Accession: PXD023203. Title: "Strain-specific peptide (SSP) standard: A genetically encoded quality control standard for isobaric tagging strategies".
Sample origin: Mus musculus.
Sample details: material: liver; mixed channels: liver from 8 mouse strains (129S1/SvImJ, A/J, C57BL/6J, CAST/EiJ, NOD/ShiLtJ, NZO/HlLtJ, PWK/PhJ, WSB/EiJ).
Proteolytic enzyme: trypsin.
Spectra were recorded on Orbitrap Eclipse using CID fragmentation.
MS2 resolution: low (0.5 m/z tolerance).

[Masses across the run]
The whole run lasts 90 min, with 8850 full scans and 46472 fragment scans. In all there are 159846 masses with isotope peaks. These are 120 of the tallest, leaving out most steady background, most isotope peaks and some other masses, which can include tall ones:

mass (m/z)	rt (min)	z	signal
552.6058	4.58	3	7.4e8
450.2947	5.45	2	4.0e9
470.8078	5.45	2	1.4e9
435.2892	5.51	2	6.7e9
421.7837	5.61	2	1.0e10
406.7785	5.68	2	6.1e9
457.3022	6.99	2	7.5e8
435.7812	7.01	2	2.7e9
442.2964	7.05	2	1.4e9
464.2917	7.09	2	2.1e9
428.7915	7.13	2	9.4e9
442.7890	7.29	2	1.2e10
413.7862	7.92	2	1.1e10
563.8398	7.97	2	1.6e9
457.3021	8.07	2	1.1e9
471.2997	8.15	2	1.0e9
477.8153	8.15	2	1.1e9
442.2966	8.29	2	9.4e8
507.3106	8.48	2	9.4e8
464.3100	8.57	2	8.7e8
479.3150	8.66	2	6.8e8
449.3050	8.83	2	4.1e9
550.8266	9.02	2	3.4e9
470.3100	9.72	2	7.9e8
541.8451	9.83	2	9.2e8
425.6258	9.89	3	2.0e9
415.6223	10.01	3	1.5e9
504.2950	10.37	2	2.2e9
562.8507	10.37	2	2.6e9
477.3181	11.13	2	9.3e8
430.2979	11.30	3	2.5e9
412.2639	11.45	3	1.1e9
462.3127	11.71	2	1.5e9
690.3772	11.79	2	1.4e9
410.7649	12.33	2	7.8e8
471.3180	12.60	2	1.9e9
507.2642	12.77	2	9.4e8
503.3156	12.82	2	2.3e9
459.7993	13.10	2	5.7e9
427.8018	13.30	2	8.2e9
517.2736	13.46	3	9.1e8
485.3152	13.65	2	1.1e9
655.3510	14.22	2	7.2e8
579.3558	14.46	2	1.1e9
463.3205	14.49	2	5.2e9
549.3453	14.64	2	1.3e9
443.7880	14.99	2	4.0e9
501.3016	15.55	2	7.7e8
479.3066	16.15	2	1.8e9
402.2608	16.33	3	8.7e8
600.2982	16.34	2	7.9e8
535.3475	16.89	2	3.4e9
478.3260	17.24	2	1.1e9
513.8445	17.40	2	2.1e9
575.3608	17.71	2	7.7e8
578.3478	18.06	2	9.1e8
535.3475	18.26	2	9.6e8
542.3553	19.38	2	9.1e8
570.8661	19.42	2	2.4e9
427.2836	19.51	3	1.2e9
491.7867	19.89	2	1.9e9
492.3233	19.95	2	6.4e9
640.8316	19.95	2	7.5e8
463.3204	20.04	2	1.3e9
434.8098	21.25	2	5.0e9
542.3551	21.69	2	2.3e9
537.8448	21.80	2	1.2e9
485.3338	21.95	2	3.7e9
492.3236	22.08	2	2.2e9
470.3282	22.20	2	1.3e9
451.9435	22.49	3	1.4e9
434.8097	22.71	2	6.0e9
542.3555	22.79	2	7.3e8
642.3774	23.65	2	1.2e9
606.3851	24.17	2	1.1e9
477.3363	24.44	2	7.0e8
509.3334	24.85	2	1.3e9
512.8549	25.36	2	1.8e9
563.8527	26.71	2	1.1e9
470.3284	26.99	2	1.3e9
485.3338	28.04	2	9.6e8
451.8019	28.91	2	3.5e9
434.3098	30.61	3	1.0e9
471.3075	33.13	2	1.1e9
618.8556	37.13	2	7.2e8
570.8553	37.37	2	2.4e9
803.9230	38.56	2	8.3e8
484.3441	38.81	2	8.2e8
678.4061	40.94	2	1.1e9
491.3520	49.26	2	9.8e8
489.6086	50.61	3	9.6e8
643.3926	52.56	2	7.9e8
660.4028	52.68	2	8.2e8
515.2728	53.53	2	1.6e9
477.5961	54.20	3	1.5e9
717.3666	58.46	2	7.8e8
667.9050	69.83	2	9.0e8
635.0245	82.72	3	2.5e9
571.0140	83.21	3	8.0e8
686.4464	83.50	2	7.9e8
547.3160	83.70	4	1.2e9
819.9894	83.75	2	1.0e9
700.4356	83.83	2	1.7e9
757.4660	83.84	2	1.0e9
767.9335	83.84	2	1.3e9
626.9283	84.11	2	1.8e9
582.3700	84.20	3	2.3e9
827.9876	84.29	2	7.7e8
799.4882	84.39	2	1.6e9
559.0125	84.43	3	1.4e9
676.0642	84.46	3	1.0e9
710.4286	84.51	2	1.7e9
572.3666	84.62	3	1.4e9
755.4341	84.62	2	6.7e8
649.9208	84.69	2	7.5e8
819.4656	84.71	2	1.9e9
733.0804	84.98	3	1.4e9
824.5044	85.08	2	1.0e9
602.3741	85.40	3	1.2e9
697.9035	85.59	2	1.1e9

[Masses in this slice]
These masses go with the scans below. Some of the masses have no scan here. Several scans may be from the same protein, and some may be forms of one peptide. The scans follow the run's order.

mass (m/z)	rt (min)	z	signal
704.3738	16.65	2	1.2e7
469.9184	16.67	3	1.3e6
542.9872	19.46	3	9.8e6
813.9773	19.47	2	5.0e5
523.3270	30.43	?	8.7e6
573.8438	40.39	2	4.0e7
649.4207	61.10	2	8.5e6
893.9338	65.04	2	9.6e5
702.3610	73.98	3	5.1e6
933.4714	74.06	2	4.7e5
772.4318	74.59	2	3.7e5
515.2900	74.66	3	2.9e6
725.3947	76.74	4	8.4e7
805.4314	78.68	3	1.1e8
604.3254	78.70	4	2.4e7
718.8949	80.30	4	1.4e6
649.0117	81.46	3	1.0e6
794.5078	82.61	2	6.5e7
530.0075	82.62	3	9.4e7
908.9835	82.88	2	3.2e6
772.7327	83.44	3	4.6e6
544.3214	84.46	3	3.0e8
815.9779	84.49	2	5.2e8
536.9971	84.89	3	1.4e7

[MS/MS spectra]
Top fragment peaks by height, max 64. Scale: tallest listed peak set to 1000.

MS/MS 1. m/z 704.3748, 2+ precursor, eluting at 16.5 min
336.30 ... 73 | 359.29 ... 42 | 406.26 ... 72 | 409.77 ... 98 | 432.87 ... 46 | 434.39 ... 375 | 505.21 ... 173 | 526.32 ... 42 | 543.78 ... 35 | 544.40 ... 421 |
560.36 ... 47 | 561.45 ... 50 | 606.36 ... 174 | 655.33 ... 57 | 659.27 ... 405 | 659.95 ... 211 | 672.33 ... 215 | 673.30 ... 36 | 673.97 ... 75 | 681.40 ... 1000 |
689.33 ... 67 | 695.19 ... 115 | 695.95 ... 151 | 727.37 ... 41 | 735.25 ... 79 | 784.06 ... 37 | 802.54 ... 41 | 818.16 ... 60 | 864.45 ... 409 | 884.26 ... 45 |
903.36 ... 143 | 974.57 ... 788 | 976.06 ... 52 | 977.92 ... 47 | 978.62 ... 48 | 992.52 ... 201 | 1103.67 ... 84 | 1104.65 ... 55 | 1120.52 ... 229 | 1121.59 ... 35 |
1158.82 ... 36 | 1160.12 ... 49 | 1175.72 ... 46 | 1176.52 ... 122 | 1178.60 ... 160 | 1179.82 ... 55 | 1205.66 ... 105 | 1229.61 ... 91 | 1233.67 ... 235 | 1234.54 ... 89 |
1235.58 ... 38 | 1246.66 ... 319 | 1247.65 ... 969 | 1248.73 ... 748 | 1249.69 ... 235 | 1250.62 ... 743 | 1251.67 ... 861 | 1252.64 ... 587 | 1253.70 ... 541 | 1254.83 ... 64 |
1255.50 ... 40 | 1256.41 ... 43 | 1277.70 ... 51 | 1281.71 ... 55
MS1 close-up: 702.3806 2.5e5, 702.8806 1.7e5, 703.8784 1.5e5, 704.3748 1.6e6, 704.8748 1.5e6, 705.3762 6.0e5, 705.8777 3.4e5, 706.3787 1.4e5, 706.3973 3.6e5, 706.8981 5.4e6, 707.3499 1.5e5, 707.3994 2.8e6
What each peak is: 544.40 y4, 802.54 y6 +T(fo)E, 903.36 y7 +T, 974.57 y8 +A, 434.39 b1 +(tmtpro)-E, 505.21 b2 +A, 606.36 b3 +T, 735.25 b4 +T(fo), 864.45 b5 +E, 992.52 b6 +Q, 1120.52 b7 +Q, 1233.67 b8 +L, 526.32 y4-H2O, 655.33 y5-H2O, 1103.67 b7-NH3, 406.26 a1, 1205.66 a8, 695.19 parent-H2O²⁺, 1104.65 b7-NH3 M+1, 1121.59 b7 M+1, 1234.54 b8 M+1
Best match: (tmtpro)-EATT(fo)EQQLR
Est. probability: 90%
Next best: -
Protein: Betaine--homocysteine S-methyltransferase 1 (Bhmt, O35490)

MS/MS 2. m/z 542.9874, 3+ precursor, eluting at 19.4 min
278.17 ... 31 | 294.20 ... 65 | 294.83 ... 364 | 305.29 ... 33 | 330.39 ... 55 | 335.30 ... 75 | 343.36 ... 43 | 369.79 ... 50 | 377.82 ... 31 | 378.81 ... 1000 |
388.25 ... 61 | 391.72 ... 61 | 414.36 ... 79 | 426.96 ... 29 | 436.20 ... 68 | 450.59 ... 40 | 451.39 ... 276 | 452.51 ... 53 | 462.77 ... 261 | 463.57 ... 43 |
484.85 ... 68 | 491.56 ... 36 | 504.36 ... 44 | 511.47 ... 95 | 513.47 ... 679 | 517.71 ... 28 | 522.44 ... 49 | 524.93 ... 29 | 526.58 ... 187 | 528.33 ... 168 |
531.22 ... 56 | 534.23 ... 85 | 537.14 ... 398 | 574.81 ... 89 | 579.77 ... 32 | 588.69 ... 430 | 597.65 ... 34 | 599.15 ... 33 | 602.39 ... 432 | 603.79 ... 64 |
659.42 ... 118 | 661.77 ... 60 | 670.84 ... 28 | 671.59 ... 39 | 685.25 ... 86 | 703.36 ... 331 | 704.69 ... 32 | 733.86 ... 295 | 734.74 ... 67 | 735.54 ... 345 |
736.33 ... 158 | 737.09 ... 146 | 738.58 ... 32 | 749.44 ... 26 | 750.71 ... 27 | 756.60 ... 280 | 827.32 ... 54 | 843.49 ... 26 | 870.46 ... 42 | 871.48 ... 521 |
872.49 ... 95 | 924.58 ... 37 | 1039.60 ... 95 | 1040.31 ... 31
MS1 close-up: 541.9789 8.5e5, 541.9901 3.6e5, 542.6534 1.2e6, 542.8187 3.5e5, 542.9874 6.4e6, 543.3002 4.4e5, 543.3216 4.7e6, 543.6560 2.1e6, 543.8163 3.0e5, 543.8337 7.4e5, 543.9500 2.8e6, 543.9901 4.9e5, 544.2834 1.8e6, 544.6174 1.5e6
What each peak is: 451.39 y1 +K(tmtpro), 294.83 y2²⁺ +H, 659.42 y3 +A, 756.60 y4 +P, 378.81 y4²⁺, 414.36 y5²⁺ +A, 924.58 y6 +P, 462.77 y6²⁺, 513.47 y7²⁺ +T, 602.39 b3 +(tmtpro)-PAE, 703.36 b4 +T, 871.48 b6 +PA, 484.85 b7²⁺ +P, 1039.60 b8 +A, 588.69 b9²⁺ +H, 511.47 b8-H2O²⁺, 537.14 parent-H2O³⁺, 452.51 y1 M+1, 872.49 b6 M+1
Best match: (tmtpro)-PAETPAPAHK(tmtpro)
Est. probability: 99%
Next best: -
Protein: Dihydrolipoyllysine-residue succinyltransferase component of 2-oxoglutarate dehydrogenase complex, mitochondrial (Dlst, Q9D2G2)

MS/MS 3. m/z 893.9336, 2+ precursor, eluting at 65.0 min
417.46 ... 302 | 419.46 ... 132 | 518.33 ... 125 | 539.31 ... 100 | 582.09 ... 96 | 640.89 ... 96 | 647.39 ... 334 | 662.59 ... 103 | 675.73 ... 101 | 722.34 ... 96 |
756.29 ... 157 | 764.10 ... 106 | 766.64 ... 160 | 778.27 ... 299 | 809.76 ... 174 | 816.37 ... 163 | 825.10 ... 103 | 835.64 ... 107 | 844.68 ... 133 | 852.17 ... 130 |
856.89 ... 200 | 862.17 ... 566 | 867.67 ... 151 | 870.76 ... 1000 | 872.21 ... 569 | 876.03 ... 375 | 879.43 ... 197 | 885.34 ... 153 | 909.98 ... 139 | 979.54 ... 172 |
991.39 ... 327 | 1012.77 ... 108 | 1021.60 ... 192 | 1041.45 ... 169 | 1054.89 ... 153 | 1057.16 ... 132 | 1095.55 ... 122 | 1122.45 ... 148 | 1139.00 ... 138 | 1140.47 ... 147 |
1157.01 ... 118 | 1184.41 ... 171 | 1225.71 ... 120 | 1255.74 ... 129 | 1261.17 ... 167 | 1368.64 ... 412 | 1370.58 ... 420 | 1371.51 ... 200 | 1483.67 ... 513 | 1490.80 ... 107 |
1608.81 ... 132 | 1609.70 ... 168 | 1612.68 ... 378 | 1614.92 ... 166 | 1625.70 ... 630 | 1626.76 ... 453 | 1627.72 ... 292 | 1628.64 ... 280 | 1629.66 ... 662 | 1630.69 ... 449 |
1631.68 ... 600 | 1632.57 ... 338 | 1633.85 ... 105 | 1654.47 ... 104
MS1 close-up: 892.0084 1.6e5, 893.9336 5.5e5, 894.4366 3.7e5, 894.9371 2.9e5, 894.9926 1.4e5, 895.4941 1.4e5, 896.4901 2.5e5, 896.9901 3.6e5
What each peak is: 417.46 y3 +IER, 766.64 y6 +YAD, 1140.47 y9 +T(fo)MN, 1368.64 y11 +VE, 419.46 b1 +(tmtpro)-N, 518.33 b2 +V, 647.39 b3 +E, 1021.60 b6 +T(fo)MN, 1184.41 b7 +Y, 1255.74 b8 +A, 1370.58 b9 +D, 1483.67 b10 +I, 1612.68 b11 +E, 1122.45 y9-H2O, 879.43 a5, 1371.51 b9 M+1
Best match: (tmtpro)-NVET(fo)MNYADIER
Est. probability: 65%
Next best: anything else (confidence 35%)
Protein: Dihydrolipoyllysine-residue succinyltransferase component of 2-oxoglutarate dehydrogenase complex, mitochondrial (Dlst, Q9D2G2), if the peptide is right

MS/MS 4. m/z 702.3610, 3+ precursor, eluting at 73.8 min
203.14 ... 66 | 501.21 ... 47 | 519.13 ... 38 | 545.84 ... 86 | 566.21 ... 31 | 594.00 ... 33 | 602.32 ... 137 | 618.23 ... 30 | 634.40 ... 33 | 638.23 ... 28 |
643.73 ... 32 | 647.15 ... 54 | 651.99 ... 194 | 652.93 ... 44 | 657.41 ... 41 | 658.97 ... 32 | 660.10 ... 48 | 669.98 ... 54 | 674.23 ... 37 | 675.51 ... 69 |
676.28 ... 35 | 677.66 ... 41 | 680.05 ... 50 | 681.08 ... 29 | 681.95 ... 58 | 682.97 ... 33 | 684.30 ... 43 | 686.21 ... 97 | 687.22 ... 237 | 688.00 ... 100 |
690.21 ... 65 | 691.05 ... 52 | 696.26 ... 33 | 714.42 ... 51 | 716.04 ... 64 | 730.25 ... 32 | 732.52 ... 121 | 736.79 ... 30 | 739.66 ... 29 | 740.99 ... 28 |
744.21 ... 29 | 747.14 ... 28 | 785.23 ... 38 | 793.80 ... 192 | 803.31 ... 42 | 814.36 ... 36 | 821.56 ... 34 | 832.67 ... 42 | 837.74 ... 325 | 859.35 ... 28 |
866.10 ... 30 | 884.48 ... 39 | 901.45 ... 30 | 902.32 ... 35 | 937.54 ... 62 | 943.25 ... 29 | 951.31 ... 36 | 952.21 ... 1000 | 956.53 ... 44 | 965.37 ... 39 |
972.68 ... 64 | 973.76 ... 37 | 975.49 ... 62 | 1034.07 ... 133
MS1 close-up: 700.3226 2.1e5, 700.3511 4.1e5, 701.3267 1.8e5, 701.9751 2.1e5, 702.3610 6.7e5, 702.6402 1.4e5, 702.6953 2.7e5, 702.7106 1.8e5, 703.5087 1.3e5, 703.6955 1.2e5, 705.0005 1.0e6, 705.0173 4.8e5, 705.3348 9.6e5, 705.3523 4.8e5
What each peak is: 203.14 y2 +PS, 675.51 y7, 732.52 y8 +G, 545.84 b8²⁺, 602.32 b9²⁺ +L, 651.99 b10²⁺ +V, 687.22 b11²⁺ +A, 793.80 b14²⁺ +GGV, 837.74 b15²⁺ +S, 952.21 b17²⁺ +QT, 657.41 y7-H2O, 714.42 y8-H2O
Best match: (tmtpro)-QVADEGDALVAGGVSQTPS
Est. probability: 90%
Next best: -
Protein: Betaine--homocysteine S-methyltransferase 1 (Bhmt, O35490)

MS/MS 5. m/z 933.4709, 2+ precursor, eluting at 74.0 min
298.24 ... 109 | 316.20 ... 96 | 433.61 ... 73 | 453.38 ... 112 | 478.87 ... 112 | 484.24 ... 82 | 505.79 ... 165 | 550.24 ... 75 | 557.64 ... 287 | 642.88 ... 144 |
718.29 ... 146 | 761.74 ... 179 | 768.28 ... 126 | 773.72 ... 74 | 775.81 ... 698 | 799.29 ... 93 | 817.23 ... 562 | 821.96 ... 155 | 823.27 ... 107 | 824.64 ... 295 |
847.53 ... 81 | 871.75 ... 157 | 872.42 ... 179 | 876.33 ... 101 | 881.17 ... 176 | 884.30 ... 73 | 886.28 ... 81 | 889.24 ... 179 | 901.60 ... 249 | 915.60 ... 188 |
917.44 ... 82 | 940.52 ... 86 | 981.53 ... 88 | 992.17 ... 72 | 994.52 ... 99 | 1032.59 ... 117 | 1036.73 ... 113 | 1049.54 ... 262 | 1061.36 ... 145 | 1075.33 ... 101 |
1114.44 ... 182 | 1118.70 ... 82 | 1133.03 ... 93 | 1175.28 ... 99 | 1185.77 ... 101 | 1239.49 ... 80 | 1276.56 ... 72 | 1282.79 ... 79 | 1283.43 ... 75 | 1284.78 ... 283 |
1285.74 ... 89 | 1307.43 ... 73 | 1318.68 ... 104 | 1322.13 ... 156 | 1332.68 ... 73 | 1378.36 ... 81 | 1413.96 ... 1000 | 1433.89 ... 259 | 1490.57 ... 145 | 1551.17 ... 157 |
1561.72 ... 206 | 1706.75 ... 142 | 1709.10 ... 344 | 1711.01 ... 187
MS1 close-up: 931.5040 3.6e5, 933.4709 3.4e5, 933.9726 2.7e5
What each peak is: 316.20 y3 +PEA, 453.38 y4 +H, 823.27 y8, 1049.54 y10 +PE, 1433.89 y13 +PWT, 1490.57 y14 +G, 433.61 b2 +(tmtpro)-AG, 817.23 b5 +PWT, 1185.77 b9, 1284.78 b10 +V, 1413.96 b11 +E, 775.81 b12²⁺ +H, 824.64 b13²⁺ +P, 889.24 b14²⁺ +E, 298.24 y3-H2O, 1318.68 y12-H2O, 1285.74 b10 M+1
Best match: (tmtpro)-AGPWTPEAAVEHPEA
Est. probability: 99%
Next best: -
Protein: Betaine--homocysteine S-methyltransferase 1 (Bhmt, O35490)

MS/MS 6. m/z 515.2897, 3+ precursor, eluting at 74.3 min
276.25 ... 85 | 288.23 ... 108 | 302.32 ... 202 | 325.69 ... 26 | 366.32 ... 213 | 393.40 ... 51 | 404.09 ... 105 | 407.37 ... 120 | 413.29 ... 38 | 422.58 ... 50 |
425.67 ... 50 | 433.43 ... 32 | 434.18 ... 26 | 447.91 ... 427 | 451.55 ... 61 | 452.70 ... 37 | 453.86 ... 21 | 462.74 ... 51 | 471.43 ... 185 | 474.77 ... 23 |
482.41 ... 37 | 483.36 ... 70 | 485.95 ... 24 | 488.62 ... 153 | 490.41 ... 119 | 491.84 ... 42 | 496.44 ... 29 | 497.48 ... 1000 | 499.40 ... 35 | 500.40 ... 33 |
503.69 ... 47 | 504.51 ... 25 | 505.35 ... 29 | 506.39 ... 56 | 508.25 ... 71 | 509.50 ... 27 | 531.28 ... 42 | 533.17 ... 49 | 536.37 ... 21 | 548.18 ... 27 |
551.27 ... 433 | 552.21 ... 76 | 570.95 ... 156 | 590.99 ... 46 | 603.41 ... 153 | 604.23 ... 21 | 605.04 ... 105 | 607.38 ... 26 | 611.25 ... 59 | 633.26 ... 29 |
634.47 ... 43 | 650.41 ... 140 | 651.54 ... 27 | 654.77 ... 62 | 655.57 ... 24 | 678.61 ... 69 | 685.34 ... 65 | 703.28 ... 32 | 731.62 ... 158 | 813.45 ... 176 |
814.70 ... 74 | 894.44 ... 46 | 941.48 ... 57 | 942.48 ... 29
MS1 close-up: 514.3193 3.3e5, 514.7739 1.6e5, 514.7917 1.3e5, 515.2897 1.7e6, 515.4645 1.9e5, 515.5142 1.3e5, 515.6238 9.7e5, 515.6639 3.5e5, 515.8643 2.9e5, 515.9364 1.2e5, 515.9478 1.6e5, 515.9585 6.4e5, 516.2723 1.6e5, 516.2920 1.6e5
What each peak is: 276.25 y2 +TR, 404.09 y3 +Q, 551.27 y4 +F, 650.41 y5 +V, 813.45 y6 +Y, 407.37 y6²⁺, 941.48 y7 +Q, 471.43 y7²⁺, 433.43 b1 +(tmtpro)-Q, 490.41 b2 +G, 603.41 b3 +I, 302.32 b3²⁺, 731.62 b4 +Q, 366.32 b4²⁺, 894.44 b5 +Y, 447.91 b5²⁺, 497.48 b6²⁺ +V, 570.95 b7²⁺ +F, 488.62 b6-H2O²⁺, 552.21 y4 M+1, 604.23 b3 M+1, 651.54 y5 M+1, 942.48 y7 M+1
Best match: (tmtpro)-QGIQYVFQTR
Est. probability: 99%
Next best: -
Protein: Alanine--glyoxylate aminotransferase (Agxt, O35423)

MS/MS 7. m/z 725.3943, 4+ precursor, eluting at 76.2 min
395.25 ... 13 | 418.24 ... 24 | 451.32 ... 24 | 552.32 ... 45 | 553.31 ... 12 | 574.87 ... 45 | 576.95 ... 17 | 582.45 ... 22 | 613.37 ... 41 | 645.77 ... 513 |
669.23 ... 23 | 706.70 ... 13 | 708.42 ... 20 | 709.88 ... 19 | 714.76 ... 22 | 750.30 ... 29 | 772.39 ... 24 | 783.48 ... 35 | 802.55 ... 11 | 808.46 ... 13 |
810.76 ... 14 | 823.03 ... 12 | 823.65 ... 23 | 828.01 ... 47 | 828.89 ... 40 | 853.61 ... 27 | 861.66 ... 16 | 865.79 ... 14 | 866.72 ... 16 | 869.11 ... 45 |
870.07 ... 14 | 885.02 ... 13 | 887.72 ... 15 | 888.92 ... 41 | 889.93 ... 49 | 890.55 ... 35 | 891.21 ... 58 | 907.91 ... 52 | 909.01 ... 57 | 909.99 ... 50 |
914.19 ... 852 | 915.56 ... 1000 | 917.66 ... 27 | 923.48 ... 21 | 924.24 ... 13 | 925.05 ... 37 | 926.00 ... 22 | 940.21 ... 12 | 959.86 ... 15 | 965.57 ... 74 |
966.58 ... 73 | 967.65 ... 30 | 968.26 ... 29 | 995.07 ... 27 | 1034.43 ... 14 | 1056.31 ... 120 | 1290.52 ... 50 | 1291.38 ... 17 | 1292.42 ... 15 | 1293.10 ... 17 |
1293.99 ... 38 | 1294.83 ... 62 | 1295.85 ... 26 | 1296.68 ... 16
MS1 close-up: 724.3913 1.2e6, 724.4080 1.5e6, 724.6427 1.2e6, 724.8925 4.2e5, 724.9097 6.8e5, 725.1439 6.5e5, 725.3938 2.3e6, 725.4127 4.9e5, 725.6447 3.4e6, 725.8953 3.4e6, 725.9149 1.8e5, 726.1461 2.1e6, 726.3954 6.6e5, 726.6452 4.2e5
What each peak is: 451.32 y1 +K(tmtpro), 552.32 y2 +T, 708.42 y4 +GV, 965.57 y6 +AW, 418.24 b1 +(tmtpro)-I, 582.45 b8²⁺, 645.77 b15³⁺, 772.39 b5-NH3, 553.31 y2 M+1
Best match: (tmtpro)-IASGRPYNPSMSRPDAWGVTK(tmtpro)
Est. probability: 99%
Next best: -
Protein: Betaine--homocysteine S-methyltransferase 1 (Bhmt, O35490)

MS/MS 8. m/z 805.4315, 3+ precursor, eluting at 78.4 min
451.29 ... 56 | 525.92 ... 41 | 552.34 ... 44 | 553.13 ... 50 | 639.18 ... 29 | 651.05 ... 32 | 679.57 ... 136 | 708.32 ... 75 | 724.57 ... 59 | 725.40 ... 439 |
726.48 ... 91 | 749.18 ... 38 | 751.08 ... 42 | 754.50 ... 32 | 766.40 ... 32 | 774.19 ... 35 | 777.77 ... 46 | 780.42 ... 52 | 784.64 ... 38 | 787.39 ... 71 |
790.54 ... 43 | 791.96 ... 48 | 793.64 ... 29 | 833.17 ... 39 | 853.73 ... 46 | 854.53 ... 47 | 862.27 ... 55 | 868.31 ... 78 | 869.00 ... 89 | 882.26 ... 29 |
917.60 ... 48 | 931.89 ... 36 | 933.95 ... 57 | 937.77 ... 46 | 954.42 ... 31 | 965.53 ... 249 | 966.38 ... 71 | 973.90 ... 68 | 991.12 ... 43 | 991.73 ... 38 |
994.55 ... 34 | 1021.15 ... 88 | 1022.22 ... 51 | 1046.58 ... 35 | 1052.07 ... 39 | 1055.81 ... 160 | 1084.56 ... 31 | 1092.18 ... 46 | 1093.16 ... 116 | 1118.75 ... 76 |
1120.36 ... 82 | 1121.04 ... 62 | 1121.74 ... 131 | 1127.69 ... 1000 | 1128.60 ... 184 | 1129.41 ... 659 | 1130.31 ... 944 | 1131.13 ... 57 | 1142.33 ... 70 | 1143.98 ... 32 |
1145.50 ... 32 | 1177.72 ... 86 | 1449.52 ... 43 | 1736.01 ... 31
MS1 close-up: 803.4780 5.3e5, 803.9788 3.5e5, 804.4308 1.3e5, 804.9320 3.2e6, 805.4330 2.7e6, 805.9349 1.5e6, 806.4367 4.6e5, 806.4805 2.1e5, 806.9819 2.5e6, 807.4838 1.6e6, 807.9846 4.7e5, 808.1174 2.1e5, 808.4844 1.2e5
Relative to scan 7, this peptide measures about 484.28 Da lighter. Recurring here: scan 7's y1, y2, y4 and y6.
What each peak is: 451.29 y1 +K(tmtpro), 552.34 y2 +T, 708.32 y4 +GV, 965.53 y6 +AW, 1177.72 y8 +PD, 1736.01 y13, 679.57 b3 +(tmtpro)-PYN, 994.55 b6 +PSM, 1449.52 b10, 725.40 b10²⁺, 931.89 b14²⁺, 966.38 y6 M+1
Best match: (tmtpro)-PYNPSMSRPDAWGVTK(tmtpro)
Est. probability: 99%
Next best: -
Protein: Betaine--homocysteine S-methyltransferase 1 (Bhmt, O35490)

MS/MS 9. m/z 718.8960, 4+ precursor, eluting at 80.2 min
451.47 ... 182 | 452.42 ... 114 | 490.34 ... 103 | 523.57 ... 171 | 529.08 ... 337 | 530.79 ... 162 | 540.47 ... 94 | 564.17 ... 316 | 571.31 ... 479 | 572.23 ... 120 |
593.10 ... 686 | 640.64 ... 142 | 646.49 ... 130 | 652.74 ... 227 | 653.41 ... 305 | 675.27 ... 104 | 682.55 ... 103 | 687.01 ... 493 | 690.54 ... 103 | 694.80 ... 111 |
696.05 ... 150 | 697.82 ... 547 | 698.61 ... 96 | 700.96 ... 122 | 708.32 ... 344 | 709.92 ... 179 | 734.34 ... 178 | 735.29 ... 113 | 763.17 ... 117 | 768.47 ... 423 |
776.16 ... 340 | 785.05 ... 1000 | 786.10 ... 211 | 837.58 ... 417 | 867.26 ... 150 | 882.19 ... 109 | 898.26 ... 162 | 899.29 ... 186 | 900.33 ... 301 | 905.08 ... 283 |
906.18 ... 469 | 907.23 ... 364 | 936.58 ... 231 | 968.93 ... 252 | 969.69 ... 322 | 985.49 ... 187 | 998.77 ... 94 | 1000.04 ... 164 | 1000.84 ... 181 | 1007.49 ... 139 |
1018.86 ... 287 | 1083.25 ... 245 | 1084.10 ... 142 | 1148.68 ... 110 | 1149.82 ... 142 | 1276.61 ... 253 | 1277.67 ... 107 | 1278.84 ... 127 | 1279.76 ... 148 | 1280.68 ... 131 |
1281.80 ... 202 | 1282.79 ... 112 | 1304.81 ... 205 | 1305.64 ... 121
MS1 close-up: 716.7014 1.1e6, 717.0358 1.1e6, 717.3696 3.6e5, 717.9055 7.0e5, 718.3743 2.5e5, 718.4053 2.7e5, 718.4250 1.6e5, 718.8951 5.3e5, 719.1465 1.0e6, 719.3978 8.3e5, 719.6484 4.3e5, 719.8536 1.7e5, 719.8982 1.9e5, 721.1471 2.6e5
What each peak is: 571.31 y5, 708.32 y6 +H, 837.58 y7 +E, 936.58 y8 +V, 1007.49 y9 +A, 1304.81 y12 +PEA, 529.08 b4²⁺, 593.10 b6²⁺ +AG, 1281.80 b7 +P, 785.05 b9²⁺ +WT, 898.26 b11²⁺ +PE, 1018.86 b14²⁺ +AAV, 1083.25 b15²⁺ +E, 768.47 b16³⁺ +H, 572.23 y5 M+1, 1282.79 b7 M+1, 1305.64 y12 M+1
Best match: (tmtpro)-GYVK(tmtpro)AGPWTPEAAVEHPEAVR
Est. probability: 99%
Next best: -
Protein: Betaine--homocysteine S-methyltransferase 1 (Bhmt, O35490)

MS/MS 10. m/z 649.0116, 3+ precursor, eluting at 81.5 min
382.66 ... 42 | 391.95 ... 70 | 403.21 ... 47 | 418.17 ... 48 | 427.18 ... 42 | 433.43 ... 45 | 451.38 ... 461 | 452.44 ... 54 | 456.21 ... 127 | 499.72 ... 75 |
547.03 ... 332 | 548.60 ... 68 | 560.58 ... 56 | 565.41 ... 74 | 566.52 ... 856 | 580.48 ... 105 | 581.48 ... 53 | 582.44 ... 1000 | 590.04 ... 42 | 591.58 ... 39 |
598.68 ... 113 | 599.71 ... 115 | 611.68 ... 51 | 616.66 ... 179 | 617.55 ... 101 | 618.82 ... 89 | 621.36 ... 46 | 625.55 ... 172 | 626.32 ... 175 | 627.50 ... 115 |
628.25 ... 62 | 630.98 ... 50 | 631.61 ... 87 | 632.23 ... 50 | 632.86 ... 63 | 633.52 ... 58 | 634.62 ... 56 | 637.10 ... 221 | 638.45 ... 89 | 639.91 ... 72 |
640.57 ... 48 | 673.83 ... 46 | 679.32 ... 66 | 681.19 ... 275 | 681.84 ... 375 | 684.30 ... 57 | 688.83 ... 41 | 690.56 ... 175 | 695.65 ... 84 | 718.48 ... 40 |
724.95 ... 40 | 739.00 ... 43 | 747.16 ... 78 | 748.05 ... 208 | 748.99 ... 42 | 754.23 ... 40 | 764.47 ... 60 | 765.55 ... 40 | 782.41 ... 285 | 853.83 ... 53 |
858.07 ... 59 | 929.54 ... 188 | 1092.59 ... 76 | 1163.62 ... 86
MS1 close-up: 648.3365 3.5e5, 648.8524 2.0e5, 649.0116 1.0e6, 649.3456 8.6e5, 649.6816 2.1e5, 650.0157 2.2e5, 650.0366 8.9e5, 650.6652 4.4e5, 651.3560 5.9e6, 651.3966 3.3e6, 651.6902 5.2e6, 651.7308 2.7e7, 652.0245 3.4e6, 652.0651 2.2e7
What each peak is: 451.38 y1 +K(tmtpro), 566.52 y2 +D, 695.65 y3 +E, 929.54 b5, 1092.59 b6 +Y, 547.03 b6²⁺, 626.32 b8²⁺ +AS, 690.56 b9²⁺ +E, 456.21 b5-H2O²⁺, 582.44 y7²⁺ or b7²⁺, 681.19 b3 or b9-H2O²⁺, 748.05 b10²⁺ or y10-H2O²⁺, 782.41 y4 or b4, 1163.62 y7 or b7, 452.44 y1 M+1
Best match: (tmtpro)-QTFTFYASEDK(tmtpro)
Est. probability: 99%
Next best: -
Protein: Betaine--homocysteine S-methyltransferase 1 (Bhmt, O35490)

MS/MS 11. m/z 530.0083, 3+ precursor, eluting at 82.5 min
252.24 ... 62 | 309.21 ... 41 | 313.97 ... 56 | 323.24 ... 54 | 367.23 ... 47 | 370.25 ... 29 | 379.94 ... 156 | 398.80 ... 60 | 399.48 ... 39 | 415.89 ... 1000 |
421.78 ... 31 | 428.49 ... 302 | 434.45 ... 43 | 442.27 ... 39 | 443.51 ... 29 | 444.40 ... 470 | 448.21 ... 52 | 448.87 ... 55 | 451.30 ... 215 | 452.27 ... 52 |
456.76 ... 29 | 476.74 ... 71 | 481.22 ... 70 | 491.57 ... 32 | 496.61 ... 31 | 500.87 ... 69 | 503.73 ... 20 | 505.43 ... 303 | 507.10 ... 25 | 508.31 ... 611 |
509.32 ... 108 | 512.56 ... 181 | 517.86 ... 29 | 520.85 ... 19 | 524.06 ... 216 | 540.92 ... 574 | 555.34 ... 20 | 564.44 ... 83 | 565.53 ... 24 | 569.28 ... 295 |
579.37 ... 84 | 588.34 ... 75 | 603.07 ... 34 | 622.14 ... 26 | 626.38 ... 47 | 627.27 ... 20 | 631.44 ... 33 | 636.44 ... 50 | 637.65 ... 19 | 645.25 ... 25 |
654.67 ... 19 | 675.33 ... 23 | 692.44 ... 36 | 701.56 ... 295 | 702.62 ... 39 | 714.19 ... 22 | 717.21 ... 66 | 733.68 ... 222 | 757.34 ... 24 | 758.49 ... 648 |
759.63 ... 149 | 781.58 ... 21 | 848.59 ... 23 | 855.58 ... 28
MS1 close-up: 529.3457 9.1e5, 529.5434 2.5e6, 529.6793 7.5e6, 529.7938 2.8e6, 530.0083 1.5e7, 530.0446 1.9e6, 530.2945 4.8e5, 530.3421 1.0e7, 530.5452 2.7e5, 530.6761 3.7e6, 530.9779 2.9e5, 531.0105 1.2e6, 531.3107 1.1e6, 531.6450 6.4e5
What each peak is: 451.30 y1 +K(tmtpro), 508.31 y2 +G, 579.37 y3 +A, 636.44 y4 +G, 367.23 y5²⁺ +P, 415.89 y6²⁺ +P, 444.40 y7²⁺ +G, 500.87 y8²⁺ +L, 588.34 b3 +(tmtpro)-AVL, 701.56 b4 +L, 758.49 b5 +G, 379.94 b5²⁺, 855.58 b6 +P, 428.49 b6²⁺, 505.43 b8²⁺ +PG, 540.92 b9²⁺ +A, 569.28 b10²⁺ +G, 524.06 parent-H2O³⁺, 452.27 y1 M+1, 509.32 y2 M+1, 702.62 b4 M+1, 759.63 b5 M+1
Best match: (tmtpro)-AVLLGPPGAGK(tmtpro)
Est. probability: 99%
Next best: -
Protein: Adenylate kinase 2, mitochondrial (Ak2, Q9WTP6)

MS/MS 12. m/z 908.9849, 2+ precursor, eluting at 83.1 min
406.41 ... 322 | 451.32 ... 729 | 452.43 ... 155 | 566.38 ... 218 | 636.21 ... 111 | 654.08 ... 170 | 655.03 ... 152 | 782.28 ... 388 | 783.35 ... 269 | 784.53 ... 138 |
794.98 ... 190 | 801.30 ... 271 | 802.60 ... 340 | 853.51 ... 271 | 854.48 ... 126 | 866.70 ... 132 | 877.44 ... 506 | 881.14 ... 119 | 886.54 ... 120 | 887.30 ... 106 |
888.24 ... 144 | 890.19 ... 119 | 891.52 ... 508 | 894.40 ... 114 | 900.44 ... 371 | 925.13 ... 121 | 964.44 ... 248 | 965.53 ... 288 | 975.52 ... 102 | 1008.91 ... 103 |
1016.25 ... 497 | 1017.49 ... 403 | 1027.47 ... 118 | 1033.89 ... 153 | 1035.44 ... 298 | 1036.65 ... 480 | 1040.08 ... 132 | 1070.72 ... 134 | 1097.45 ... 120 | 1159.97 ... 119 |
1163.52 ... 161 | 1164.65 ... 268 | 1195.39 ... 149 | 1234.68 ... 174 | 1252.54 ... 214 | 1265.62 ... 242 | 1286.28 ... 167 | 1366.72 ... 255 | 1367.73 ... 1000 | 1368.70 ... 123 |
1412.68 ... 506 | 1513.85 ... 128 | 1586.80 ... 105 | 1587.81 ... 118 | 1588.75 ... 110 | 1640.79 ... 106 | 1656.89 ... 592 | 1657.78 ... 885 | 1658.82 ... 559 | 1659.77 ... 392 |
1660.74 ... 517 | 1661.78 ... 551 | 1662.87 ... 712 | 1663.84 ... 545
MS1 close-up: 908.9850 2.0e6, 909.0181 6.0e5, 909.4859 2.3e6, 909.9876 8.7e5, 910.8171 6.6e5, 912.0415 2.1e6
Relative to scan 10, this peptide measures about 128.06 Da lighter. The peaks in common include scan 10's y1 and y2. Shifted by that mass: that scan's b5 to 801.30 (b4 here), b6 to 964.44 (b5 here).
What each peak is: 451.32 y1 +K(tmtpro), 566.38 y2 +D, 782.28 y4 +SE, 853.51 y5 +A, 1016.25 y6 +Y, 1163.52 y7 +F, 406.41 b1 +(tmtpro)-T, 654.08 b3 +FT, 801.30 b4 +F, 964.44 b5 +Y, 1035.44 b6 +A, 1366.72 b9 +SED, 636.21 b3-H2O, 452.43 y1 M+1, 854.48 y5 M+1
Best match: (tmtpro)-TFTFYASEDK(tmtpro)
Est. probability: 99%
Next best: -
Protein: Betaine--homocysteine S-methyltransferase 1 (Bhmt, O35490)

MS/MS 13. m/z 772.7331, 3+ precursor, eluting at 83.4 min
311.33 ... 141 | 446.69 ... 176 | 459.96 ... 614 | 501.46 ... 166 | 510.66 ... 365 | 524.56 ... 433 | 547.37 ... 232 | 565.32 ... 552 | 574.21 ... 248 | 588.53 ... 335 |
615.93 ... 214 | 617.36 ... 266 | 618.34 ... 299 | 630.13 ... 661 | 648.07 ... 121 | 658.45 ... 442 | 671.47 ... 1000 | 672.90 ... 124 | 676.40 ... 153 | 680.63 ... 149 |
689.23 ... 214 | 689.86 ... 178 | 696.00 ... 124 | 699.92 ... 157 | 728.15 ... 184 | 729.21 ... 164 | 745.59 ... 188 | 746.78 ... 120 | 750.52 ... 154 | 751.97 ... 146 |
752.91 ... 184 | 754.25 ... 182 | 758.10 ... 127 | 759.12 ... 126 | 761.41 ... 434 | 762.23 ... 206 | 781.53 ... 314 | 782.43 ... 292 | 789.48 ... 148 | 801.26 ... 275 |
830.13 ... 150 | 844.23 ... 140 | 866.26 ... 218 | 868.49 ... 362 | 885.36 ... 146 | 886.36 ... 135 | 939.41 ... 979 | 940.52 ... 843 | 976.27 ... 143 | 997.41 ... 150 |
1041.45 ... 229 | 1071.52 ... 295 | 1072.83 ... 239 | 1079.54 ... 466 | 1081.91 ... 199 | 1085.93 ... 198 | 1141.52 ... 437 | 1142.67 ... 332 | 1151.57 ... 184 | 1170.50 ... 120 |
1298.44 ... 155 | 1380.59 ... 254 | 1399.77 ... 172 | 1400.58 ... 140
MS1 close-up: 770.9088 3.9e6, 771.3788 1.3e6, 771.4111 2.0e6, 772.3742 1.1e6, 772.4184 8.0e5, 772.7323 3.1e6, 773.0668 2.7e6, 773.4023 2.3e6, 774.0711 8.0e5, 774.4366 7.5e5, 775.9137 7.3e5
What each peak is: 630.13 y4, 939.41 y7 +PLV, 1141.52 y9 +TT, 699.92 y11²⁺ +T(fo)Q, 885.36 y14²⁺ +AYH, 547.37 b2 +(tmtpro)-LE, 618.34 b3 +A, 781.53 b4 +Y, 459.96 b5²⁺ +H, 524.56 b6²⁺ +T(fo), 588.53 b7²⁺ +Q, 689.23 b9²⁺ +TT, 844.23 b12²⁺ +PLV, 1071.52 b15²⁺ +EYY, 1142.67 y9 M+1
Best match: (tmtpro)-LEAYHT(fo)QTTPLVEYYR
Est. probability: 70%
Next best: (tmtpro)-LEAYHTQTT(fo)PLVEYYR (confidence 10%); (tmtpro)-LEAYHTQT(fo)TPLVEYYR (confidence 10%)
Positional isomers that this scan does not fully resolve.
Protein: Adenylate kinase 2, mitochondrial (Ak2, Q9WTP6)

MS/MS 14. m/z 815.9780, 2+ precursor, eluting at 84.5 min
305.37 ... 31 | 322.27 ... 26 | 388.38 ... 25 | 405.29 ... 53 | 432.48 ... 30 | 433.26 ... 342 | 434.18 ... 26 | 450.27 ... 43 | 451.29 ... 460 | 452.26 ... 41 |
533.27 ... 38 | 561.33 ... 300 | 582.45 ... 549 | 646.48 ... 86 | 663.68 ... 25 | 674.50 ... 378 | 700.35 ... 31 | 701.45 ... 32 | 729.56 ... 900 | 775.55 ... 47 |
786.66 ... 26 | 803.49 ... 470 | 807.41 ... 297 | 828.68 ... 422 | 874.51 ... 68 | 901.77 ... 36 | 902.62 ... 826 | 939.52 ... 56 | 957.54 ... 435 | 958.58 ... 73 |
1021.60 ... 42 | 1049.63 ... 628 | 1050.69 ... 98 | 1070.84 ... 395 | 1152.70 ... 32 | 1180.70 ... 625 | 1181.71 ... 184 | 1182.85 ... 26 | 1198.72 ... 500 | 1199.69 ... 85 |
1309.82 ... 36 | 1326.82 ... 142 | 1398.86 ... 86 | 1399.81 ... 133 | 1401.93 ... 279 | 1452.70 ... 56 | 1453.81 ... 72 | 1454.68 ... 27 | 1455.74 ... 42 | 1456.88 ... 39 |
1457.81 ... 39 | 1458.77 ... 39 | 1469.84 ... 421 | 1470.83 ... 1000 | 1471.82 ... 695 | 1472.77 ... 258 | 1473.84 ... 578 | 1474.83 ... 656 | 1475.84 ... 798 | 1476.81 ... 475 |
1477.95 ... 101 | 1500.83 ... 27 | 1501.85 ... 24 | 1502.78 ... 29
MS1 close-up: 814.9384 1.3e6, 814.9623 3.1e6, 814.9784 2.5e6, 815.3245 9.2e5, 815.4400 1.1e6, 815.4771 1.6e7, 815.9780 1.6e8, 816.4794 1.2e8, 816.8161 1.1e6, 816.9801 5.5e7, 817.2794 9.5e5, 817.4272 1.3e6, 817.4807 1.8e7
What each peak is: 451.29 y1 +K(tmtpro), 582.45 y2 +M, 729.56 y3 +F, 828.68 y4 +V, 957.54 y5 +E, 1070.84 y6 +L, 1198.72 y7 +Q, 433.26 b1 +(tmtpro)-Q, 561.33 b2 +Q, 674.50 b3 +L, 803.49 b4 +E, 902.62 b5 +V, 1049.63 b6 +F, 1180.70 b7 +M, 939.52 y5-H2O, 405.29 a1, 533.27 a2, 646.48 a3, 775.55 a4, 874.51 a5, 1021.60 a6, 1152.70 a7, 434.18 b1 M+1, 452.26 y1 M+1, 958.58 y5 M+1, 1050.69 b6 M+1, 1199.69 y7 M+1
Best match: (tmtpro)-QQLEVFMK(tmtpro)
Est. probability: 99%
Next best: -
Protein: Betaine--homocysteine S-methyltransferase 1 (Bhmt, O35490)

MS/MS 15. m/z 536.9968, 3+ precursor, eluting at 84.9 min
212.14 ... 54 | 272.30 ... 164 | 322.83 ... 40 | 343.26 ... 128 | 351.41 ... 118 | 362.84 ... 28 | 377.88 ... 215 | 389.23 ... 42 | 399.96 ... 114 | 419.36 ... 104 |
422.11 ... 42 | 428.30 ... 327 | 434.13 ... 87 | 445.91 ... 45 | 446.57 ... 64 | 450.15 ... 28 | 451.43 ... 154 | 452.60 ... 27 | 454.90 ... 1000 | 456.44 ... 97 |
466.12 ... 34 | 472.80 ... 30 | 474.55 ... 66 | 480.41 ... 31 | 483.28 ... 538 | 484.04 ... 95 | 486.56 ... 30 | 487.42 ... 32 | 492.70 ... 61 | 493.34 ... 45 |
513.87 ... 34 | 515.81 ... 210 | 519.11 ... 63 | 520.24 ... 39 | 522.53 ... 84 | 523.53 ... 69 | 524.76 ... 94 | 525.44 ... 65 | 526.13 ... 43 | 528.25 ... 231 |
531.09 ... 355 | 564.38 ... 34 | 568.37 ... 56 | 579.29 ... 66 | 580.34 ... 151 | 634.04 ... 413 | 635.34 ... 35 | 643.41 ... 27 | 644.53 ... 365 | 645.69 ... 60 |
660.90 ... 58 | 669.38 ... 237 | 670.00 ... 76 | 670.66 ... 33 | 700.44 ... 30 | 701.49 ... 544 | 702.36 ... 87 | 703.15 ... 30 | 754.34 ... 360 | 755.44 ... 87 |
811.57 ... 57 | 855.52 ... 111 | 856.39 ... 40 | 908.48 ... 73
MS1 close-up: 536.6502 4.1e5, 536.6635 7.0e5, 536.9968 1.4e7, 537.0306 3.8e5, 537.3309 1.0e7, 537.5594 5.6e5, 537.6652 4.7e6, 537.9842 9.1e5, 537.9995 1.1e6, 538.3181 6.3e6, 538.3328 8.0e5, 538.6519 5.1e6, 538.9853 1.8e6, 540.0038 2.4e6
What each peak is: 272.30 y2 +PR, 343.26 y3 +A, 456.44 y4 +L, 754.34 y7 +PSN, 377.88 y7²⁺, 811.57 y8 +G, 908.48 y9 +P, 454.90 y9²⁺, 483.28 y10²⁺ +G, 644.53 b3 +(tmtpro)-LLL, 701.49 b4 +G, 351.41 b4²⁺, 399.96 b5²⁺ +P, 855.52 b6 +G, 428.30 b6²⁺, 634.04 b10²⁺, 669.38 b11²⁺ +A, 419.36 b6-H2O²⁺, 531.09 parent-H2O³⁺, 645.69 b3 M+1, 702.36 b4 M+1, 755.44 y7 M+1, 856.39 b6 M+1
Best match: (tmtpro)-LLLGPGPSNLAPR
Est. probability: 99%
Next best: -
Protein: Alanine--glyoxylate aminotransferase (Agxt, O35423)

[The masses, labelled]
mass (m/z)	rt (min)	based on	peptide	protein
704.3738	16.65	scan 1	(tmtpro)-EATT(fo)EQQLR	Bhmt
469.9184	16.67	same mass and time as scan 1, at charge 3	(tmtpro)-EATT(fo)EQQLR	Bhmt
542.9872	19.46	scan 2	(tmtpro)-PAETPAPAHK(tmtpro)	Dlst
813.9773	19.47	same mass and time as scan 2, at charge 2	(tmtpro)-PAETPAPAHK(tmtpro)	Dlst
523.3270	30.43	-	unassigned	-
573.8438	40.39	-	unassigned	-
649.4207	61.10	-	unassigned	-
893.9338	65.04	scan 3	(tmtpro)-NVET(fo)MNYADIER (uncertain)	Dlst, if the peptide is right
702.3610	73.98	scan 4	(tmtpro)-QVADEGDALVAGGVSQTPS	Bhmt
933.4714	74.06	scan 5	(tmtpro)-AGPWTPEAAVEHPEA	Bhmt
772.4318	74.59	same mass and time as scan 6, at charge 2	(tmtpro)-QGIQYVFQTR	Agxt
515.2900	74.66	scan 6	(tmtpro)-QGIQYVFQTR	Agxt
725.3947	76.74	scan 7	(tmtpro)-IASGRPYNPSMSRPDAWGVTK(tmtpro)	Bhmt
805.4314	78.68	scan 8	(tmtpro)-PYNPSMSRPDAWGVTK(tmtpro)	Bhmt
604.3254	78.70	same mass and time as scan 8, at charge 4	(tmtpro)-PYNPSMSRPDAWGVTK(tmtpro)	Bhmt
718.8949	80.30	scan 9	(tmtpro)-GYVK(tmtpro)AGPWTPEAAVEHPEAVR	Bhmt
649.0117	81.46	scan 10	(tmtpro)-QTFTFYASEDK(tmtpro)	Bhmt
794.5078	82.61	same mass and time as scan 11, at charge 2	(tmtpro)-AVLLGPPGAGK(tmtpro)	Ak2
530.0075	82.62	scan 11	(tmtpro)-AVLLGPPGAGK(tmtpro)	Ak2
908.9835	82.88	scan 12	(tmtpro)-TFTFYASEDK(tmtpro)	Bhmt
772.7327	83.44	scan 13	(tmtpro)-LEAYHT(fo)QTTPLVEYYR (site uncertain)	Ak2
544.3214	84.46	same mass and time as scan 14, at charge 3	(tmtpro)-QQLEVFMK(tmtpro)	Bhmt
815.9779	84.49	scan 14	(tmtpro)-QQLEVFMK(tmtpro)	Bhmt
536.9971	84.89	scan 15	(tmtpro)-LLLGPGPSNLAPR	Agxt

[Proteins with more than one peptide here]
- Scans 1, 4, 5, 7, 8, 9, 10, 12 and 14: 9 peptides of Betaine--homocysteine S-methyltransferase 1 (Bhmt, O35490). These scans cover residues 37-57, 72-82, 109-127, 143-150, 357-377 and 387-395 of its 407 residues.
- Scans 6 and 15: 2 peptides of Alanine--glyoxylate aminotransferase (Agxt, O35423). These scans cover residues 46-58 and 84-93 of its 414 residues.
- Scans 11 and 13: 2 peptides of Adenylate kinase 2, mitochondrial (Ak2, Q9WTP6). These scans cover residues 18-28 and 187-202 of its 239 residues.